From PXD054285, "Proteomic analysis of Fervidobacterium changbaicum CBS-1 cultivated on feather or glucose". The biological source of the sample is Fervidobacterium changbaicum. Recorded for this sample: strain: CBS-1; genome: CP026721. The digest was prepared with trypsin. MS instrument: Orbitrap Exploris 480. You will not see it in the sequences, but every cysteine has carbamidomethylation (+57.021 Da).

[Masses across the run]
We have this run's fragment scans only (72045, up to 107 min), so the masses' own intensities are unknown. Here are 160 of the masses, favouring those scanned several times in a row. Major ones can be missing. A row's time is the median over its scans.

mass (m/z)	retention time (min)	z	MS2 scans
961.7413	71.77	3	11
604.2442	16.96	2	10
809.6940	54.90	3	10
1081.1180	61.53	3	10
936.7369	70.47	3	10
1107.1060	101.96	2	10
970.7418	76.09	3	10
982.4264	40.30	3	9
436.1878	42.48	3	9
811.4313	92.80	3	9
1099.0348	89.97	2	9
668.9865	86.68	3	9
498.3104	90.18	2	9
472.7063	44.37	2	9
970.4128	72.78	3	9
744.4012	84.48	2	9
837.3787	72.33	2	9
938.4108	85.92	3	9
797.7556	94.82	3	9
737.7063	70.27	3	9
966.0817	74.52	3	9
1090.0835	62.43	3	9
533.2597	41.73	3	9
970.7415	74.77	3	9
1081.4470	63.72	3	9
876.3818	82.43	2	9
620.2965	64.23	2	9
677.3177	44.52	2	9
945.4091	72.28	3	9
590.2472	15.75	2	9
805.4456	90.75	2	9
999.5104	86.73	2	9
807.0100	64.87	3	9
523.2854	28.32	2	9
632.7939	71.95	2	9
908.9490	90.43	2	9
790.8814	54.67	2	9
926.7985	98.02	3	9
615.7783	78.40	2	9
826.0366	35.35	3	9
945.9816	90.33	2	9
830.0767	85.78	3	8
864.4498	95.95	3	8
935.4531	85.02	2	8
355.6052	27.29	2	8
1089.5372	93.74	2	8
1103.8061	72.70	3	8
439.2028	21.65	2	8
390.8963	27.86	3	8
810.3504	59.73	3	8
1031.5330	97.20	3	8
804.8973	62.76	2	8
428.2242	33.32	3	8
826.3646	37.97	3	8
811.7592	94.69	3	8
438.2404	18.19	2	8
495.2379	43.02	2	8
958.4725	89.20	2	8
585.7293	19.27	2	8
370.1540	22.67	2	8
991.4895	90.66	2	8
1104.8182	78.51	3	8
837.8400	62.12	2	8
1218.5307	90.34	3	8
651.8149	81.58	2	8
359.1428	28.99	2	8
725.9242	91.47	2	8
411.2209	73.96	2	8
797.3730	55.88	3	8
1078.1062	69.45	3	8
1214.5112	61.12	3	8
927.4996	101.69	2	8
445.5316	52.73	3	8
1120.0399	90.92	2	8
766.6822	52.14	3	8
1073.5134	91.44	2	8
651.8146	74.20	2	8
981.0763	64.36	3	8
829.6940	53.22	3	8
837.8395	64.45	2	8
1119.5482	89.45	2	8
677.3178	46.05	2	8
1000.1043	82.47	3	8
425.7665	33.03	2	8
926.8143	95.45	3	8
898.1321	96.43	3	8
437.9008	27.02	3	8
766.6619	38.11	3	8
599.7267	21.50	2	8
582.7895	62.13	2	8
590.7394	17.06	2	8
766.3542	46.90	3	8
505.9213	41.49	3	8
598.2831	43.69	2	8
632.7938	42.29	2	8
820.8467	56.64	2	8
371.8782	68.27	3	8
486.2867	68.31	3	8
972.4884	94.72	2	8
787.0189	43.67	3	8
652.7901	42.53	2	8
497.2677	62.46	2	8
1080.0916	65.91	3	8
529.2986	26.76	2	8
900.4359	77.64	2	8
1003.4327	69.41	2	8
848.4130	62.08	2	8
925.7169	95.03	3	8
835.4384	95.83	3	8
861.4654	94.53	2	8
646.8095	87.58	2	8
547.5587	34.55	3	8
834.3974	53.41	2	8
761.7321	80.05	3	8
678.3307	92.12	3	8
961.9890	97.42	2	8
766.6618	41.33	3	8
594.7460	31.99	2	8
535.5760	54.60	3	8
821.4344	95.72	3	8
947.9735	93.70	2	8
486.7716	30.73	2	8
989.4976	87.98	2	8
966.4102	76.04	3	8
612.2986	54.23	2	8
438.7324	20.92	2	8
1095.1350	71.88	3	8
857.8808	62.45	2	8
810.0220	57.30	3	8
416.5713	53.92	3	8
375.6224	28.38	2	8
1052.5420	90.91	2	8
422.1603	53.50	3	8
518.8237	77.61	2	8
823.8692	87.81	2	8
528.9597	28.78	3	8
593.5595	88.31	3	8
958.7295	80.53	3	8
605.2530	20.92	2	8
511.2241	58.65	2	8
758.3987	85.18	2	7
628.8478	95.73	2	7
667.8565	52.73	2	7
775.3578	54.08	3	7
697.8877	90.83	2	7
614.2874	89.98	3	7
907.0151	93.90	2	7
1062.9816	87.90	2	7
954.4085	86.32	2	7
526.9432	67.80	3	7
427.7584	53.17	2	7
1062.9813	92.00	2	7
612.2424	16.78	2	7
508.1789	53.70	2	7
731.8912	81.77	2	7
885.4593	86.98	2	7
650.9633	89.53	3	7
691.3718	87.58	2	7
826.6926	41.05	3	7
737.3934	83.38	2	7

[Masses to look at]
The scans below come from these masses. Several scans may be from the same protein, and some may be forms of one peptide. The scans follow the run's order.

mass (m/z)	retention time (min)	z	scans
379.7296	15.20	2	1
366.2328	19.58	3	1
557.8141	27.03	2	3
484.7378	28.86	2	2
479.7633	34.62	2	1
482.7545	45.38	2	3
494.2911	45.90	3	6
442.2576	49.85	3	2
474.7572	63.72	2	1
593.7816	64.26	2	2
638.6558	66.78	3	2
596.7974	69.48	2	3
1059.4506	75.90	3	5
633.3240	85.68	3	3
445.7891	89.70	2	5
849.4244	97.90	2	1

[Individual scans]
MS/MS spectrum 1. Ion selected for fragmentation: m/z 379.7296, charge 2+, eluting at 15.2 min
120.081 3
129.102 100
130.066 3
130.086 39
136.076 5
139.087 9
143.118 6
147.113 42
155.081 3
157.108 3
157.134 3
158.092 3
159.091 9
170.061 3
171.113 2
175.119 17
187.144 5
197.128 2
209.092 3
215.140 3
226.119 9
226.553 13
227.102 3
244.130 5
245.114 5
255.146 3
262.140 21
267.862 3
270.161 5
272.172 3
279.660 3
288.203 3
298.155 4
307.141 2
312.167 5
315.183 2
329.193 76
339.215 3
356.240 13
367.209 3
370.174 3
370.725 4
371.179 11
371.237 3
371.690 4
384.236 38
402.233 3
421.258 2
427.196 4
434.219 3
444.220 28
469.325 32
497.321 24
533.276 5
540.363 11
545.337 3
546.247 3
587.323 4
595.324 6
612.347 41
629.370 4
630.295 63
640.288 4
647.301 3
Proposed sequence: RGGLIDK
Estimated confidence: 99%
Source protein: ABC transporter permease (CBS1_04835, A0ABX5QSH0)
Identified fragments: 129.102 is y1-H2O; 130.086 is y1-NH3; 147.113 is y1; 244.130 is y2-H2O; 245.114 is y2-NH3; 262.140 is y2; 356.240 is a4; 367.209 is b4-NH3; 370.725 is precursor-H2O 2+; 384.236 is b4; 469.325 is a5; 497.321 is b5; 595.324 is b6-NH3; 612.347 is b6

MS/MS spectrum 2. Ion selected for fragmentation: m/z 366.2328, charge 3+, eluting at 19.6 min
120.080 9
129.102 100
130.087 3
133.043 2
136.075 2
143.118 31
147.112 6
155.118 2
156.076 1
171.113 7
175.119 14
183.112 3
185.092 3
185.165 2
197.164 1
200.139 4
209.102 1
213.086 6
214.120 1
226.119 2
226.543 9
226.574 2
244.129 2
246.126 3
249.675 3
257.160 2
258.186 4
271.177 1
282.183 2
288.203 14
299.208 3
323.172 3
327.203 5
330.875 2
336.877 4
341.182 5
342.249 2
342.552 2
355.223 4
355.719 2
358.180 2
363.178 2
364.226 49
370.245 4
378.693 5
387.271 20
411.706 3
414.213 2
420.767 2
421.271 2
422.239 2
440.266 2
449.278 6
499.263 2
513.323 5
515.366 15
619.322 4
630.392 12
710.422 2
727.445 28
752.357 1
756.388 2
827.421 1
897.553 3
Proposed sequence: AKGLPDKVIR
Estimated confidence: 99%
Source protein: ABC transporter permease (CBS1_04835, A0ABX5QSH0)
Identified fragments: 120.080 is b3-H2O 2+; 143.118 is int(GL-CO); 171.113 is int(GL); 175.119 is y1; 183.112 is b2-NH3; 185.092 is int(PD-CO); 200.139 is b2; 213.086 is int(PD); 244.129 is int(DK); 249.675 is y4-NH3 2+; 257.160 is b3; 258.186 is y4 2+; 271.177 is y2-NH3; 288.203 is y2; 299.208 is int(KGL); 341.182 is int(PDK); 342.249 is a4; 342.552 is y9 3+; 355.223 is y6-H2O 2+; 364.226 is y6 2+; 370.245 is b4; 387.271 is y3; 420.767 is y7 2+; 449.278 is y8 2+; 513.323 is y9 2+; 515.366 is y4; 630.392 is y5; 710.422 is b7; 727.445 is y6; 897.553 is y8

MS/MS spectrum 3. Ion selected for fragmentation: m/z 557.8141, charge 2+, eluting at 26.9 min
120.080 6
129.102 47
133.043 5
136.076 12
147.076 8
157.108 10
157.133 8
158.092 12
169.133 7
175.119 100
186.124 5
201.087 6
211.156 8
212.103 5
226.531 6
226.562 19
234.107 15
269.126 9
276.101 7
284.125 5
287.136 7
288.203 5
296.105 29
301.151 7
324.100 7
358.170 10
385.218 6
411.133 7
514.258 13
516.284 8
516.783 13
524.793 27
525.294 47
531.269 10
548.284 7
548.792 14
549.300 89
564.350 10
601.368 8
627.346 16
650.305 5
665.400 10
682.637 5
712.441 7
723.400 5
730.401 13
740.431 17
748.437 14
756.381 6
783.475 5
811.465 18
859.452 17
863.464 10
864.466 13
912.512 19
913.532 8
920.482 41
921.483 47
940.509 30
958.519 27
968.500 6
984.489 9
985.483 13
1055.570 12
Proposed sequence: RVEEIIAER
Estimated confidence: 99%
Source protein: ABC transporter permease (CBS1_04835, A0ABX5QSH0)
Identified fragments: 157.108 is y1-H2O; 158.092 is y1-NH3; 175.119 is y1; 287.136 is y2-NH3; 358.170 is y3-NH3; 385.218 is b3; 514.258 is b4; 549.300 is precursor-NH3 2+; 601.368 is y5; 627.346 is b5; 723.400 is b6-NH3; 730.401 is y6; 740.431 is b6; 783.475 is a7; 811.465 is b7; 859.452 is y7; 912.512 is a8; 940.509 is b8; 958.519 is y8

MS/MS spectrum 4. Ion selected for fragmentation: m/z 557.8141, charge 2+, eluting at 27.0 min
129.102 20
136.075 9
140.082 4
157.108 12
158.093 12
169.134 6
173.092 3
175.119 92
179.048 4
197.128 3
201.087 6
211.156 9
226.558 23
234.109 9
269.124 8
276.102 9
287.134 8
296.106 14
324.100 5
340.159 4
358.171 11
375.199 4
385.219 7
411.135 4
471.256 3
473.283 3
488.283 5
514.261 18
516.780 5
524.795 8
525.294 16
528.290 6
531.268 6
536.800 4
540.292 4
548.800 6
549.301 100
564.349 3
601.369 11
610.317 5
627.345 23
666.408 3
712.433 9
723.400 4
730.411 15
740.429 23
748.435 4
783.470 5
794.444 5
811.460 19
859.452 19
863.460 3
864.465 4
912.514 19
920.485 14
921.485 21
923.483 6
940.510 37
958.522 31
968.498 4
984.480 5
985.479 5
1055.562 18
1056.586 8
Same precursor as scan 3 and at about the same time. Shared peaks include scan 3's b6, b7, b8, y1, y5, y6, y7 and y8.
Proposed sequence: RVEEIIAER
Estimated confidence: 99%
Source protein: ABC transporter permease (CBS1_04835, A0ABX5QSH0)
Identified fragments: 157.108 is y1-H2O; 158.093 is y1-NH3; 173.092 is int(AE-CO); 175.119 is y1; 201.087 is int(AE); 287.134 is y2-NH3; 358.171 is y3-NH3; 375.199 is y3; 385.219 is b3; 471.256 is y4-NH3; 488.283 is y4; 514.261 is b4; 549.301 is precursor-NH3 2+; 601.369 is y5; 610.317 is b5-NH3; 627.345 is b5; 712.433 is a6; 723.400 is b6-NH3; 730.411 is y6; 740.429 is b6; 783.470 is a7; 794.444 is b7-NH3; 811.460 is b7; 859.452 is y7; 912.514 is a8; 923.483 is b8-NH3; 940.510 is b8; 958.522 is y8

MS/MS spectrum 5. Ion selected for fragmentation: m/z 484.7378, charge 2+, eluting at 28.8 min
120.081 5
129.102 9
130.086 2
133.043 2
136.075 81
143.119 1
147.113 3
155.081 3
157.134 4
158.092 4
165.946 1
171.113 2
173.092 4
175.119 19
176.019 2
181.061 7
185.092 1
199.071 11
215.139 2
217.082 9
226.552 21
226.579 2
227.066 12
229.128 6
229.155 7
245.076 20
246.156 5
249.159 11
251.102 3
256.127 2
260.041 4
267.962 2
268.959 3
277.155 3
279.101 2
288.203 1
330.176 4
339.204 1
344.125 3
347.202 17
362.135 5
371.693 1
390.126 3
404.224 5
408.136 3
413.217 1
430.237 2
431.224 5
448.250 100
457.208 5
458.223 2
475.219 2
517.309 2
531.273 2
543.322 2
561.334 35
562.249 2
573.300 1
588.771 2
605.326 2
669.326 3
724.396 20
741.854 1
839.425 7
Proposed sequence: EDYITTAR
Estimated confidence: 99%
Source protein: ABC transporter permease (CBS1_04835, A0ABX5QSH0)
Identified fragments: 136.075 is imm. Y; 155.081 is int(TA-H2O); 158.092 is y1-NH3; 173.092 is int(TA); 175.119 is y1; 215.139 is int(IT); 217.082 is a2; 227.066 is b2-H2O; 229.128 is y2-NH3; 245.076 is b2; 246.156 is y2; 249.159 is int(YI-CO); 277.155 is int(YI); 330.176 is y3-NH3; 347.202 is y3; 390.126 is b3-H2O; 408.136 is b3; 430.237 is y4-H2O; 431.224 is y4-NH3; 448.250 is y4; 543.322 is y5-H2O; 561.334 is y5; 724.396 is y6; 839.425 is y7

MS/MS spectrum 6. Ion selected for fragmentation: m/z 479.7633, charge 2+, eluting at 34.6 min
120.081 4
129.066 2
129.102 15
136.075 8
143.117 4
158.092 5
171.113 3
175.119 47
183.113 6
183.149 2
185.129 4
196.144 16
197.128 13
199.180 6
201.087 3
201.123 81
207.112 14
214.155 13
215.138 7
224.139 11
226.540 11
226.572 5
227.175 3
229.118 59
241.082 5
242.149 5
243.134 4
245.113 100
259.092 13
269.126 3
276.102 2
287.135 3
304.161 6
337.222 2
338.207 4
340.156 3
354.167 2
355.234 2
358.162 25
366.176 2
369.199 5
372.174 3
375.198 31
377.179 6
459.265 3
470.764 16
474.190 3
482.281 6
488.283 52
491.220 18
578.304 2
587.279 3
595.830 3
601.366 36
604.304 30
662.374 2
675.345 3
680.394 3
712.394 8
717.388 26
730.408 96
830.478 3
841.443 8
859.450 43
Compared with scan 3, the neutral mass is about 156.10 Da lighter. The peaks in common include that scan's y1, y5, y6 and y7. Shifted by that mass: that scan's b3 to 229.118 (b2 here), b4 to 358.162 (b3 here).
Proposed sequence: VEEIIAER
Estimated confidence: 99%
Source protein: ABC transporter permease (CBS1_04835, A0ABX5QSH0)
Identified fragments: 158.092 is y1-NH3; 175.119 is y1; 185.129 is int(IA); 199.180 is int(II-CO); 201.087 is int(AE); 201.123 is a2; 215.138 is int(EI-CO); 227.175 is int(II); 229.118 is b2; 241.082 is int(EE-H2O); 243.134 is int(EI); 259.092 is int(EE); 287.135 is y2-NH3; 304.161 is y2; 354.167 is int(EEI-H2O); 358.162 is b3; 372.174 is int(EEI); 375.198 is y3; 488.283 is y4; 601.366 is y5; 712.394 is y6-H2O; 730.408 is y6; 841.443 is y7-H2O; 859.450 is y7
Likely co-fragmented peptide: QLILNSDR, 2+, precursor 479.77. Ions: 242.149 is b2; 355.234 is b3; 377.179 is y3; 491.220 is y4; 604.304 is y5; 717.388 is y6

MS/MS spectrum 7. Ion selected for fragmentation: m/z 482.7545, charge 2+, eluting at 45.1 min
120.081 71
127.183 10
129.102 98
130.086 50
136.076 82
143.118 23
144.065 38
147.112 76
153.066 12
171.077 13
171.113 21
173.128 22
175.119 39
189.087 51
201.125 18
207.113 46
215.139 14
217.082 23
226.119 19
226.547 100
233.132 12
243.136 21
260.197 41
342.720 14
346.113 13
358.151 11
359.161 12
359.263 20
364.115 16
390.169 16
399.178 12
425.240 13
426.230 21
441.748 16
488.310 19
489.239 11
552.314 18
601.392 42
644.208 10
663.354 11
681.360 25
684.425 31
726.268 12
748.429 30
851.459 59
Proposed sequence: DTM(ox)LEVIK
Estimated confidence: 99%
Source protein: ABC transporter permease (CBS1_04835, A0ABX5QSH0)
Identified fragments: 129.102 is y1-H2O; 130.086 is y1-NH3; 147.112 is y1; 189.087 is a2; 217.082 is b2; 260.197 is y2; 346.113 is b3-H2O; 359.263 is y3; 364.115 is b3; 390.169 is int(M(ox)LE); 425.240 is y7 2+; 488.310 is y4; 489.239 is int(M(ox)LEV); 601.392 is y5; 684.425 is y6-CH4SO; 748.429 is y6

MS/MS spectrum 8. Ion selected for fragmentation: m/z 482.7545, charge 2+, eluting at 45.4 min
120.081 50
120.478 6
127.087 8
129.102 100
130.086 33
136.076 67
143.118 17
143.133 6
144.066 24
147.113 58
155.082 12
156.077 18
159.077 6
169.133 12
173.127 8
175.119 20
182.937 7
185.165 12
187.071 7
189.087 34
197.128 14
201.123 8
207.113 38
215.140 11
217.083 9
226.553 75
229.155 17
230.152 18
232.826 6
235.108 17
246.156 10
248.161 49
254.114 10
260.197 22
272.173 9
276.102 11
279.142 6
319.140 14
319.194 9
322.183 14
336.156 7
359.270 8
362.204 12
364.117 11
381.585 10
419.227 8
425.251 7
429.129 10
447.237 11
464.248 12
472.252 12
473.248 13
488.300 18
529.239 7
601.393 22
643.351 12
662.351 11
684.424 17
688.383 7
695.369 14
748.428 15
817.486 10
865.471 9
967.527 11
The same precursor as scan 7 and at about the same time. The peaks in common include scan 7's b2, b3, y1, y2, y3, y5 and y6.
Proposed sequence: DTM(ox)LEVIK
Estimated confidence: 99%
Source protein: ABC transporter permease (CBS1_04835, A0ABX5QSH0)
Identified fragments: 129.102 is y1-H2O; 130.086 is y1-NH3; 147.113 is y1; 189.087 is a2; 217.083 is b2; 260.197 is y2; 359.270 is y3; 364.117 is b3; 601.393 is y5; 748.428 is y6

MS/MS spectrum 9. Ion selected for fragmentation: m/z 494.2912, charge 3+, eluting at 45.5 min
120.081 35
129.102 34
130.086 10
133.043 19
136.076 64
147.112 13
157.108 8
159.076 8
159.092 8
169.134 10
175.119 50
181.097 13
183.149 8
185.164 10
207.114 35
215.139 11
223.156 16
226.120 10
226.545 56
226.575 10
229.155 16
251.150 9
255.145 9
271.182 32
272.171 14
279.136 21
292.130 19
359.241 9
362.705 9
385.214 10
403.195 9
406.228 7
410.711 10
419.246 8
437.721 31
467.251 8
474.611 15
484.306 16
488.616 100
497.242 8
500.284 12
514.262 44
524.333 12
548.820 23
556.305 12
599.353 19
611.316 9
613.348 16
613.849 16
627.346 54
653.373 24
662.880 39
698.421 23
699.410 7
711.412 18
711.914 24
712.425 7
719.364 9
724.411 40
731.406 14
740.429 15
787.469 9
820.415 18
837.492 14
Compared with scan 3, this peptide measures about 366.24 Da heavier. Recurring here: scan 3's b4, b5, b6 and y1.
Proposed sequence: RVEEIIAERLPR
Estimated confidence: 99%
Source protein: ABC transporter permease (CBS1_04835, A0ABX5QSH0)
Identified fragments: 120.081 is b2-NH3 2+; 157.108 is y1-H2O; 175.119 is y1; 255.145 is y2-NH3; 271.182 is y4 2+; 272.171 is y2; 362.705 is y6-NH3 2+; 419.246 is y7-NH3 2+; 484.306 is y8 2+; 488.616 is precursor-NH3 3+; 514.262 is b4; 524.333 is y4-NH3; 599.353 is a5; 613.348 is y10 2+; 613.849 is y10 2+ 13C; 627.346 is b5; 653.373 is y5-NH3; 662.880 is y11 2+; 724.411 is y6-NH3; 740.429 is b6; 837.492 is y7-NH3

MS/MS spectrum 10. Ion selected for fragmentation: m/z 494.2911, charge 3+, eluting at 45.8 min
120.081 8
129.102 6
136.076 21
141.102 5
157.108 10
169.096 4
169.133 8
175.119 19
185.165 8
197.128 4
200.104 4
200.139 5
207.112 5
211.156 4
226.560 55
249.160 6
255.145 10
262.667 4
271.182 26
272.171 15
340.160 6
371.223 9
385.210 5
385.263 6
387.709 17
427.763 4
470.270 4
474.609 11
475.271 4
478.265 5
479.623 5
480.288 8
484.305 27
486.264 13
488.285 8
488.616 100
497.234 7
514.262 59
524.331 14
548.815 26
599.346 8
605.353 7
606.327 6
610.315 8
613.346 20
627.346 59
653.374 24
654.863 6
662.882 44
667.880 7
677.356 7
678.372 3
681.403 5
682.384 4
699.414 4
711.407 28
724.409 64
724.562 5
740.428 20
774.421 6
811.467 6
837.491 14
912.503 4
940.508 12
The same precursor as scan 9 and at about the same time. Recurring here: scan 9's b5, b6, y1, y2, y4 2+, y8 2+, y10 2+ and y11 2+.
Proposed sequence: RVEEIIAERLPR
Estimated confidence: 99%
Source protein: ABC transporter permease (CBS1_04835, A0ABX5QSH0)
Identified fragments: 120.081 is b2-NH3 2+; 157.108 is y1-H2O; 175.119 is y1; 255.145 is y2-NH3; 262.667 is y4-NH3 2+; 271.182 is y4 2+; 272.171 is y2; 371.223 is y6 2+; 427.763 is y7 2+; 470.270 is int(IAER); 484.305 is y8 2+; 486.264 is a4; 488.285 is precursor-H2O 3+; 488.616 is precursor-NH3 3+; 497.234 is b4-NH3; 514.262 is b4; 524.331 is y4-NH3; 605.353 is b10 2+; 610.315 is b5-NH3; 613.346 is y10 2+; 627.346 is b5; 653.374 is y5-NH3; 662.882 is y11 2+; 724.409 is y6-NH3; 740.428 is b6; 811.467 is b7; 837.491 is y7-NH3; 940.508 is b8

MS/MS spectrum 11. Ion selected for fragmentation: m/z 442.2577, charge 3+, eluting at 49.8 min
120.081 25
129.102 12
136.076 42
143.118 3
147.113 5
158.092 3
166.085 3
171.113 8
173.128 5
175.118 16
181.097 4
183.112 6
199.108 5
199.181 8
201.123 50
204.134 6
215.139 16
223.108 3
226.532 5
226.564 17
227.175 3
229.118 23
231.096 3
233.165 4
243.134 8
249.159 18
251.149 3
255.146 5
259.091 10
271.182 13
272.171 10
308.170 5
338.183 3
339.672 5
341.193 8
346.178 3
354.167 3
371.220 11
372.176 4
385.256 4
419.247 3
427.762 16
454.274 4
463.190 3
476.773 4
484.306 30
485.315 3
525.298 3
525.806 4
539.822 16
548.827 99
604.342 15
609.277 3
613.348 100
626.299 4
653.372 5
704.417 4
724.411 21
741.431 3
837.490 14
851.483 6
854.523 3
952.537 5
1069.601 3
Against scan 10, the neutral mass is about 156.10 Da lighter. The peaks in common include scan 10's y1, y2, y4 2+, y6 2+, y7 2+, y8 2+ and y10 2+.
Proposed sequence: VEEIIAERLPR
Estimated confidence: 99%
Source protein: ABC transporter permease (CBS1_04835, A0ABX5QSH0)
Identified fragments: 158.092 is y1-NH3; 175.118 is y1; 199.181 is int(II-CO); 201.123 is a2; 215.139 is int(EI-CO); 227.175 is int(II); 229.118 is b2; 231.096 is int(EE-CO); 243.134 is int(EI); 255.146 is y2-NH3; 259.091 is int(EE); 271.182 is y4 2+; 272.171 is y2; 354.167 is int(EEI-H2O); 371.220 is y6 2+; 372.176 is int(EEI); 385.256 is y3; 419.247 is y7-NH3 2+; 427.762 is y7 2+; 484.306 is y8 2+; 539.822 is y9-H2O 2+; 548.827 is y9 2+; 604.342 is y10-H2O 2+; 613.348 is y10 2+; 653.372 is y5-NH3; 724.411 is y6-NH3; 741.431 is y6; 837.490 is y7-NH3; 854.523 is y7

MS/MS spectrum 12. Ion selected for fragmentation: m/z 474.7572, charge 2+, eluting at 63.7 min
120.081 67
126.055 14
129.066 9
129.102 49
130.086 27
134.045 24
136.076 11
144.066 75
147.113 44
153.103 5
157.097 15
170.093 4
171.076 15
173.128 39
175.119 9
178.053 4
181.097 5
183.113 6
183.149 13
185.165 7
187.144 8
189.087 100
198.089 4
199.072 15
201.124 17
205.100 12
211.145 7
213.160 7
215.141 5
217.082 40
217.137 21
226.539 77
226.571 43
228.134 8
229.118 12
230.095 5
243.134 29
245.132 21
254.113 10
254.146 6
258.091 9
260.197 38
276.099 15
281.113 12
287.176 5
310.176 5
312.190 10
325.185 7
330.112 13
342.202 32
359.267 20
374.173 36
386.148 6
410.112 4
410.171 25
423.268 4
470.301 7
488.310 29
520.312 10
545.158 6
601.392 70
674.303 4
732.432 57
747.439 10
Relative to scan 7, the neutral mass is about 15.99 Da lighter. Recurring here: scan 7's b2, y1, y2, y3, y4 and y5. Moved by the same mass: that scan's y6 to 732.432.
Proposed sequence: DTMLEVIK
Estimated confidence: 99%
Source protein: ABC transporter permease (CBS1_04835, A0ABX5QSH0)
Identified fragments: 129.102 is y1-H2O; 130.086 is y1-NH3; 147.113 is y1; 189.087 is a2; 199.072 is b2-H2O; 217.082 is b2; 260.197 is y2; 330.112 is b3-H2O; 342.202 is int(LEV); 359.267 is y3; 374.173 is int(MLE); 470.301 is y4-H2O; 488.310 is y4; 601.392 is y5; 732.432 is y6

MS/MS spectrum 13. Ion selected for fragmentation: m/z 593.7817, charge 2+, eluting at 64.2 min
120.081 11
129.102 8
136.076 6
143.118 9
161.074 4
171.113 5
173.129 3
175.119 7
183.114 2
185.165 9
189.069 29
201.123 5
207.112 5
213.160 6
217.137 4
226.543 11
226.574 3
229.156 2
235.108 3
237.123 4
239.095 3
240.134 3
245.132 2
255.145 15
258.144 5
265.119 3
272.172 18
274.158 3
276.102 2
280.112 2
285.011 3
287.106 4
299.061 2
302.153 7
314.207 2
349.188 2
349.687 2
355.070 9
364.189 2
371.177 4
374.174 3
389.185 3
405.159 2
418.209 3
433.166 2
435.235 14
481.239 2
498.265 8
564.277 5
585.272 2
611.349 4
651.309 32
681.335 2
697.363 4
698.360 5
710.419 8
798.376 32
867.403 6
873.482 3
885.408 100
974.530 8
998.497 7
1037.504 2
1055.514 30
Proposed sequence: MGISFSEYPR
Estimated confidence: 99%
Source protein: ABC transporter permease (CBS1_04835, A0ABX5QSH0)
Identified fragments: 120.081 is imm. F; 136.076 is imm. Y; 143.118 is int(GI-CO); 161.074 is a2; 171.113 is int(GI); 173.129 is int(IS-CO); 175.119 is y1; 183.114 is int(IS-H2O); 189.069 is b2; 201.123 is int(IS); 207.112 is int(SF-CO); 235.108 is int(SF); 240.134 is int(GIS-H2O); 255.145 is y2-NH3; 258.144 is int(GIS); 272.172 is y2; 274.158 is a3; 302.153 is b3; 371.177 is b4-H2O; 389.185 is b4; 418.209 is y3-NH3; 435.235 is y3; 564.277 is y4; 585.272 is precursor-NH3 2+; 651.309 is y5; 798.376 is y6; 867.403 is y7-H2O; 885.408 is y7; 998.497 is y8; 1037.504 is y9-H2O; 1055.514 is y9

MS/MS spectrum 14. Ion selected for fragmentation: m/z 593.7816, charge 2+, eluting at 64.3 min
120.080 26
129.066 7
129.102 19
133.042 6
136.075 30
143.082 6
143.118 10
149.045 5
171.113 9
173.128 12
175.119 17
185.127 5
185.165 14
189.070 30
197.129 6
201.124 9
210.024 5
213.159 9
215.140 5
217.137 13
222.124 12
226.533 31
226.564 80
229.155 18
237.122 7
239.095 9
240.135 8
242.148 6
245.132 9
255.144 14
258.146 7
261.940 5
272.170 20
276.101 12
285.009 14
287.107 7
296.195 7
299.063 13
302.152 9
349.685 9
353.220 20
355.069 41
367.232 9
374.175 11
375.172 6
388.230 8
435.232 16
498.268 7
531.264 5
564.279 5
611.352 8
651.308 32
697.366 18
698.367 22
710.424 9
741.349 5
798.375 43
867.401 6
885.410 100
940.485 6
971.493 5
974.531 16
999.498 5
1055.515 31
The same precursor as scan 13 and at about the same time. Shared peaks include that scan's y1, y2, y3, y4, y5, y6, y7 and y9.
Proposed sequence: MGISFSEYPR
Estimated confidence: 99%
Source protein: ABC transporter permease (CBS1_04835, A0ABX5QSH0)
Identified fragments: 120.080 is imm. F; 136.075 is imm. Y; 175.119 is y1; 189.070 is b2; 240.135 is int(GIS-H2O); 255.144 is y2-NH3; 258.146 is int(GIS); 272.170 is y2; 302.152 is b3; 435.232 is y3; 564.279 is y4; 651.308 is y5; 798.375 is y6; 867.401 is y7-H2O; 885.410 is y7; 1055.515 is y9

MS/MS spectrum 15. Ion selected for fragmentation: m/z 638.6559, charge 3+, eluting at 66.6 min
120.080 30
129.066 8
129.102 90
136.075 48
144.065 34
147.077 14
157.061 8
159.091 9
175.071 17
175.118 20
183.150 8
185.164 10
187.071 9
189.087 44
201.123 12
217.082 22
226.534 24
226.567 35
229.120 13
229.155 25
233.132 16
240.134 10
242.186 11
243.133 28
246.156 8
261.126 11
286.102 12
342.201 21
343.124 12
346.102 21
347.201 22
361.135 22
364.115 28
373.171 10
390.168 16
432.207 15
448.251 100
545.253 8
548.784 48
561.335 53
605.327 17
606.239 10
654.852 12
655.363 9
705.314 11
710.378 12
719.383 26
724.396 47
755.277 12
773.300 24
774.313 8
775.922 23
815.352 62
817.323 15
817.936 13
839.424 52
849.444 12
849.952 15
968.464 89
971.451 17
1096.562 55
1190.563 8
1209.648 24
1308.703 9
Compared with scan 7, the neutral mass is about 949.45 Da heavier. Recurring here: that scan's b2 and b3. Moved by the same mass: scan 7's y1 to 1096.562 (y9 here), y2 to 1209.648 (y10 here), y3 to 1308.703 (y11 here).
Proposed sequence: DTM(ox)LEVIKEDYITTAR
Estimated confidence: 99%
Source protein: ABC transporter permease (CBS1_04835, A0ABX5QSH0)
Identified fragments: 136.075 is imm. Y; 175.118 is y1; 189.087 is a2; 201.123 is int(EV-CO); 217.082 is b2; 229.120 is int(EV); 233.132 is int(M(ox)L-CO); 242.186 is int(IK); 243.133 is int(LE); 246.156 is y2; 261.126 is int(M(ox)L); 342.201 is int(LEV); 346.102 is b3-H2O; 347.201 is y3; 364.115 is b3; 373.171 is int(KED); 390.168 is int(M(ox)LE); 448.251 is y4; 548.784 is y9 2+; 561.335 is y5; 605.327 is y10 2+; 606.239 is b5; 654.852 is y11 2+; 705.314 is b6; 710.378 is y12-H2O 2+; 719.383 is y12 2+; 724.396 is y6; 775.922 is y13 2+; 839.424 is y7; 849.444 is y14 2+; 849.952 is y14 2+ 13C; 968.464 is y8; 1096.562 is y9; 1190.563 is b10; 1209.648 is y10; 1308.703 is y11

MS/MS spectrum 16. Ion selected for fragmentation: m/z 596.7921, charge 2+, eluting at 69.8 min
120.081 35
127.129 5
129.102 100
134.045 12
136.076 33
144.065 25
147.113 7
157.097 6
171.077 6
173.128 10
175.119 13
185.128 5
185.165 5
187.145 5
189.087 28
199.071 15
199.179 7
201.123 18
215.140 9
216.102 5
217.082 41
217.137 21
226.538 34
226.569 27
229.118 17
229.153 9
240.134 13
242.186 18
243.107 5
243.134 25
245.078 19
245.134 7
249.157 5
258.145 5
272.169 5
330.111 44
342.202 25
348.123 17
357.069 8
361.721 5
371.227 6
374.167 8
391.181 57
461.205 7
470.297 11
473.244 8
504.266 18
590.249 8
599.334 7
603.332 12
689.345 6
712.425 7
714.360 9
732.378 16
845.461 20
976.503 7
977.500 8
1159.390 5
Compared with scan 12, the neutral mass is about 244.07 Da heavier. Shared peaks include that scan's b2. Shifted by that mass: that scan's y1 to 391.181 (y3 here), y2 to 504.266 (y4 here), y3 to 603.332 (y5 here), y4 to 732.378 (y6 here), y5 to 845.461 (y7 here).
Proposed sequence: DTMLEVIKED
Estimated confidence: 99%
Source protein: ABC transporter permease (CBS1_04835, A0ABX5QSH0)
Identified fragments: 134.045 is y1; 189.087 is a2; 199.071 is b2-H2O; 217.082 is b2; 245.078 is y2-H2O; 330.111 is b3-H2O; 342.202 is int(LEV); 348.123 is b3; 371.227 is int(IKE); 391.181 is y3; 461.205 is b4; 470.297 is int(EVIK); 473.244 is int(MLEV); 504.266 is y4; 590.249 is b5; 603.332 is y5; 732.378 is y6; 845.461 is y7; 976.503 is y8; 977.500 is y8 13C

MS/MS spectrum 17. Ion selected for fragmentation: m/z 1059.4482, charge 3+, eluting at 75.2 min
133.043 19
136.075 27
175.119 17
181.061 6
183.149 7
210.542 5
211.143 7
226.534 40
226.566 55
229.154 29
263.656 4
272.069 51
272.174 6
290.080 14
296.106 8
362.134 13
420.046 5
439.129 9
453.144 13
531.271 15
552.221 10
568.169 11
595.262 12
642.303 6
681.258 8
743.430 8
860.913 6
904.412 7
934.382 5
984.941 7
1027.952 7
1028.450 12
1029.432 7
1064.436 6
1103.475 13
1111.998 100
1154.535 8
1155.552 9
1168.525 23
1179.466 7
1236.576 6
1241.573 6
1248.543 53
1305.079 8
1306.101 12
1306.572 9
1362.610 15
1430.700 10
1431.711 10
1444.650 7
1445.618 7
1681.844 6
Proposed sequence: none found

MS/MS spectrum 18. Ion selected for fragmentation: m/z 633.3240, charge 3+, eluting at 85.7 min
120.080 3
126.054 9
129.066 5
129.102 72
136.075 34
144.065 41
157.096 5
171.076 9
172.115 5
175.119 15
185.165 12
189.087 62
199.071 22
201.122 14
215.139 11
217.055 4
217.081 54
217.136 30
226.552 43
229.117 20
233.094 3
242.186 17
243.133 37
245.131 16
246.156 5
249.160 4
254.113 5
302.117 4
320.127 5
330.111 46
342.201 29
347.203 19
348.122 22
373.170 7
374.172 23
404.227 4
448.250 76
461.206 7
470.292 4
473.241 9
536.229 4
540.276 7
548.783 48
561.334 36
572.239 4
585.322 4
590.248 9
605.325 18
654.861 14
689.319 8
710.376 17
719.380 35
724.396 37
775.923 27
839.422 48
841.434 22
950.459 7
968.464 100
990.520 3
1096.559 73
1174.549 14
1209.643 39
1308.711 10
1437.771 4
Compared with scan 15, the neutral mass is about 16.00 Da lighter. Recurring here: scan 15's y9, y9 2+, y10, y10 2+, y11, y11 2+, y12 2+ and y13 2+. Shifted by that mass, divided by the ion's charge: scan 15's b3 to 348.122, b5 to 590.248, b6 to 689.319, y14 2+ to 841.434.
Proposed sequence: DTMLEVIKEDYITTAR
Estimated confidence: 99%
Source protein: ABC transporter permease (CBS1_04835, A0ABX5QSH0)
Identified fragments: 136.075 is imm. Y; 175.119 is y1; 189.087 is a2; 199.071 is b2-H2O; 201.122 is int(EV-CO); 215.139 is int(IT); 217.081 is b2; 217.136 is int(ML-CO); 229.117 is int(EV); 233.094 is int(TM); 242.186 is int(IK); 243.133 is int(LE); 245.131 is int(ML); 246.156 is y2; 320.127 is a3; 330.111 is b3-H2O; 342.201 is int(LEV); 347.203 is y3; 348.122 is b3; 373.170 is int(KED); 374.172 is int(MLE); 448.250 is y4; 461.206 is b4; 470.292 is int(EVIK); 473.241 is int(MLEV); 536.229 is int(KEDY); 540.276 is y9-NH3 2+; 548.783 is y9 2+; 561.334 is y5; 572.239 is b5-H2O; 590.248 is b5; 605.325 is y10 2+; 654.861 is y11 2+; 689.319 is b6; 710.376 is y12-H2O 2+; 719.380 is y12 2+; 724.396 is y6; 775.923 is y13 2+; 839.422 is y7; 841.434 is y14 2+; 950.459 is y8-H2O; 968.464 is y8; 1096.559 is y9; 1209.643 is y10; 1308.711 is y11

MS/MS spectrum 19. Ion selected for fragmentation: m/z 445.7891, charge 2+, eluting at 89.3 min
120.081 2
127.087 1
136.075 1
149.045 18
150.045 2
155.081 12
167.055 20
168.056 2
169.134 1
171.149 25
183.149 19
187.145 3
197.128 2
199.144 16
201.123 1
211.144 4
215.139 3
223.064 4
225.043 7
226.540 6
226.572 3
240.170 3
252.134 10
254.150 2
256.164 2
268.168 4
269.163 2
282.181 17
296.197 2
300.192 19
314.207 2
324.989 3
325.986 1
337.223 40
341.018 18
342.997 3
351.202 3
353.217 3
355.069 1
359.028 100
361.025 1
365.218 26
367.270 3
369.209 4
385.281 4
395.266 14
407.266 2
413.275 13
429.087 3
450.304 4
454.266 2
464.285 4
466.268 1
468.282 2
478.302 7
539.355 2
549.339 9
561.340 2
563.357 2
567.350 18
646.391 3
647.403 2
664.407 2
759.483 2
Proposed sequence: unidentified

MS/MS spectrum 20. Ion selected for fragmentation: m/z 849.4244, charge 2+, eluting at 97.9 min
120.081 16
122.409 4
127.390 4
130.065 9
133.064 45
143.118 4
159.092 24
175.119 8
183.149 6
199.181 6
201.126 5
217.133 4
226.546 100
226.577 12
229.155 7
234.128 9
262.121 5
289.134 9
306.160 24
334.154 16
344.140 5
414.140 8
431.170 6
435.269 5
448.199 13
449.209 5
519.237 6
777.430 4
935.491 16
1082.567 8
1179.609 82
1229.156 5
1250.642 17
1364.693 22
Proposed sequence: WFNAPFSAQDVFIR
Estimated confidence: 99%
Source protein: ABC transporter permease (CBS1_04835, A0ABX5QSH0)
Identified fragments: 120.081 is imm. F; 159.092 is imm. W; 175.119 is y1; 306.160 is a2; 334.154 is b2; 431.170 is b3-NH3; 435.269 is y3; 448.199 is b3; 519.237 is b4; 777.430 is y6; 935.491 is y8; 1082.567 is y9; 1179.609 is y10; 1250.642 is y11; 1364.693 is y12

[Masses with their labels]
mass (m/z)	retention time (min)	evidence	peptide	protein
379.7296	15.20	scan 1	RGGLIDK	ABC transporter permease (A0ABX5QSH0)
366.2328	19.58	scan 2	AKGLPDKVIR	ABC transporter permease (A0ABX5QSH0)
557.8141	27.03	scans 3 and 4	RVEEIIAER	ABC transporter permease (A0ABX5QSH0)
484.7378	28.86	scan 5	EDYITTAR	ABC transporter permease (A0ABX5QSH0)
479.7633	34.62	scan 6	VEEIIAER	ABC transporter permease (A0ABX5QSH0)
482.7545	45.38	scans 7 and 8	DTM(ox)LEVIK	ABC transporter permease (A0ABX5QSH0)
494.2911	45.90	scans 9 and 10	RVEEIIAERLPR	ABC transporter permease (A0ABX5QSH0)
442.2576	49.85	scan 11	VEEIIAERLPR	ABC transporter permease (A0ABX5QSH0)
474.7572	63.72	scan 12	DTMLEVIK	ABC transporter permease (A0ABX5QSH0)
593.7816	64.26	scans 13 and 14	MGISFSEYPR	ABC transporter permease (A0ABX5QSH0)
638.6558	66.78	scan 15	DTM(ox)LEVIKEDYITTAR	ABC transporter permease (A0ABX5QSH0)
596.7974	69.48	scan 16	DTMLEVIKED	ABC transporter permease (A0ABX5QSH0)
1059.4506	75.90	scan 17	unknown	-
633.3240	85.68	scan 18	DTMLEVIKEDYITTAR	ABC transporter permease (A0ABX5QSH0)
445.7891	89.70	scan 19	unknown	-
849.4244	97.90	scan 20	WFNAPFSAQDVFIR	ABC transporter permease (A0ABX5QSH0)

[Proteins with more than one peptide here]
- Scans 1, 2, 3, 4, 5, 6, 7, 8, 9, 10, 11, 12, 13, 14, 15, 16, 18 and 20: 12 peptides of ABC transporter permease (CBS1_04835, A0ABX5QSH0). These scans cover residues 154-175, 202-208, 251-264 and 348-373 of its 459 residues.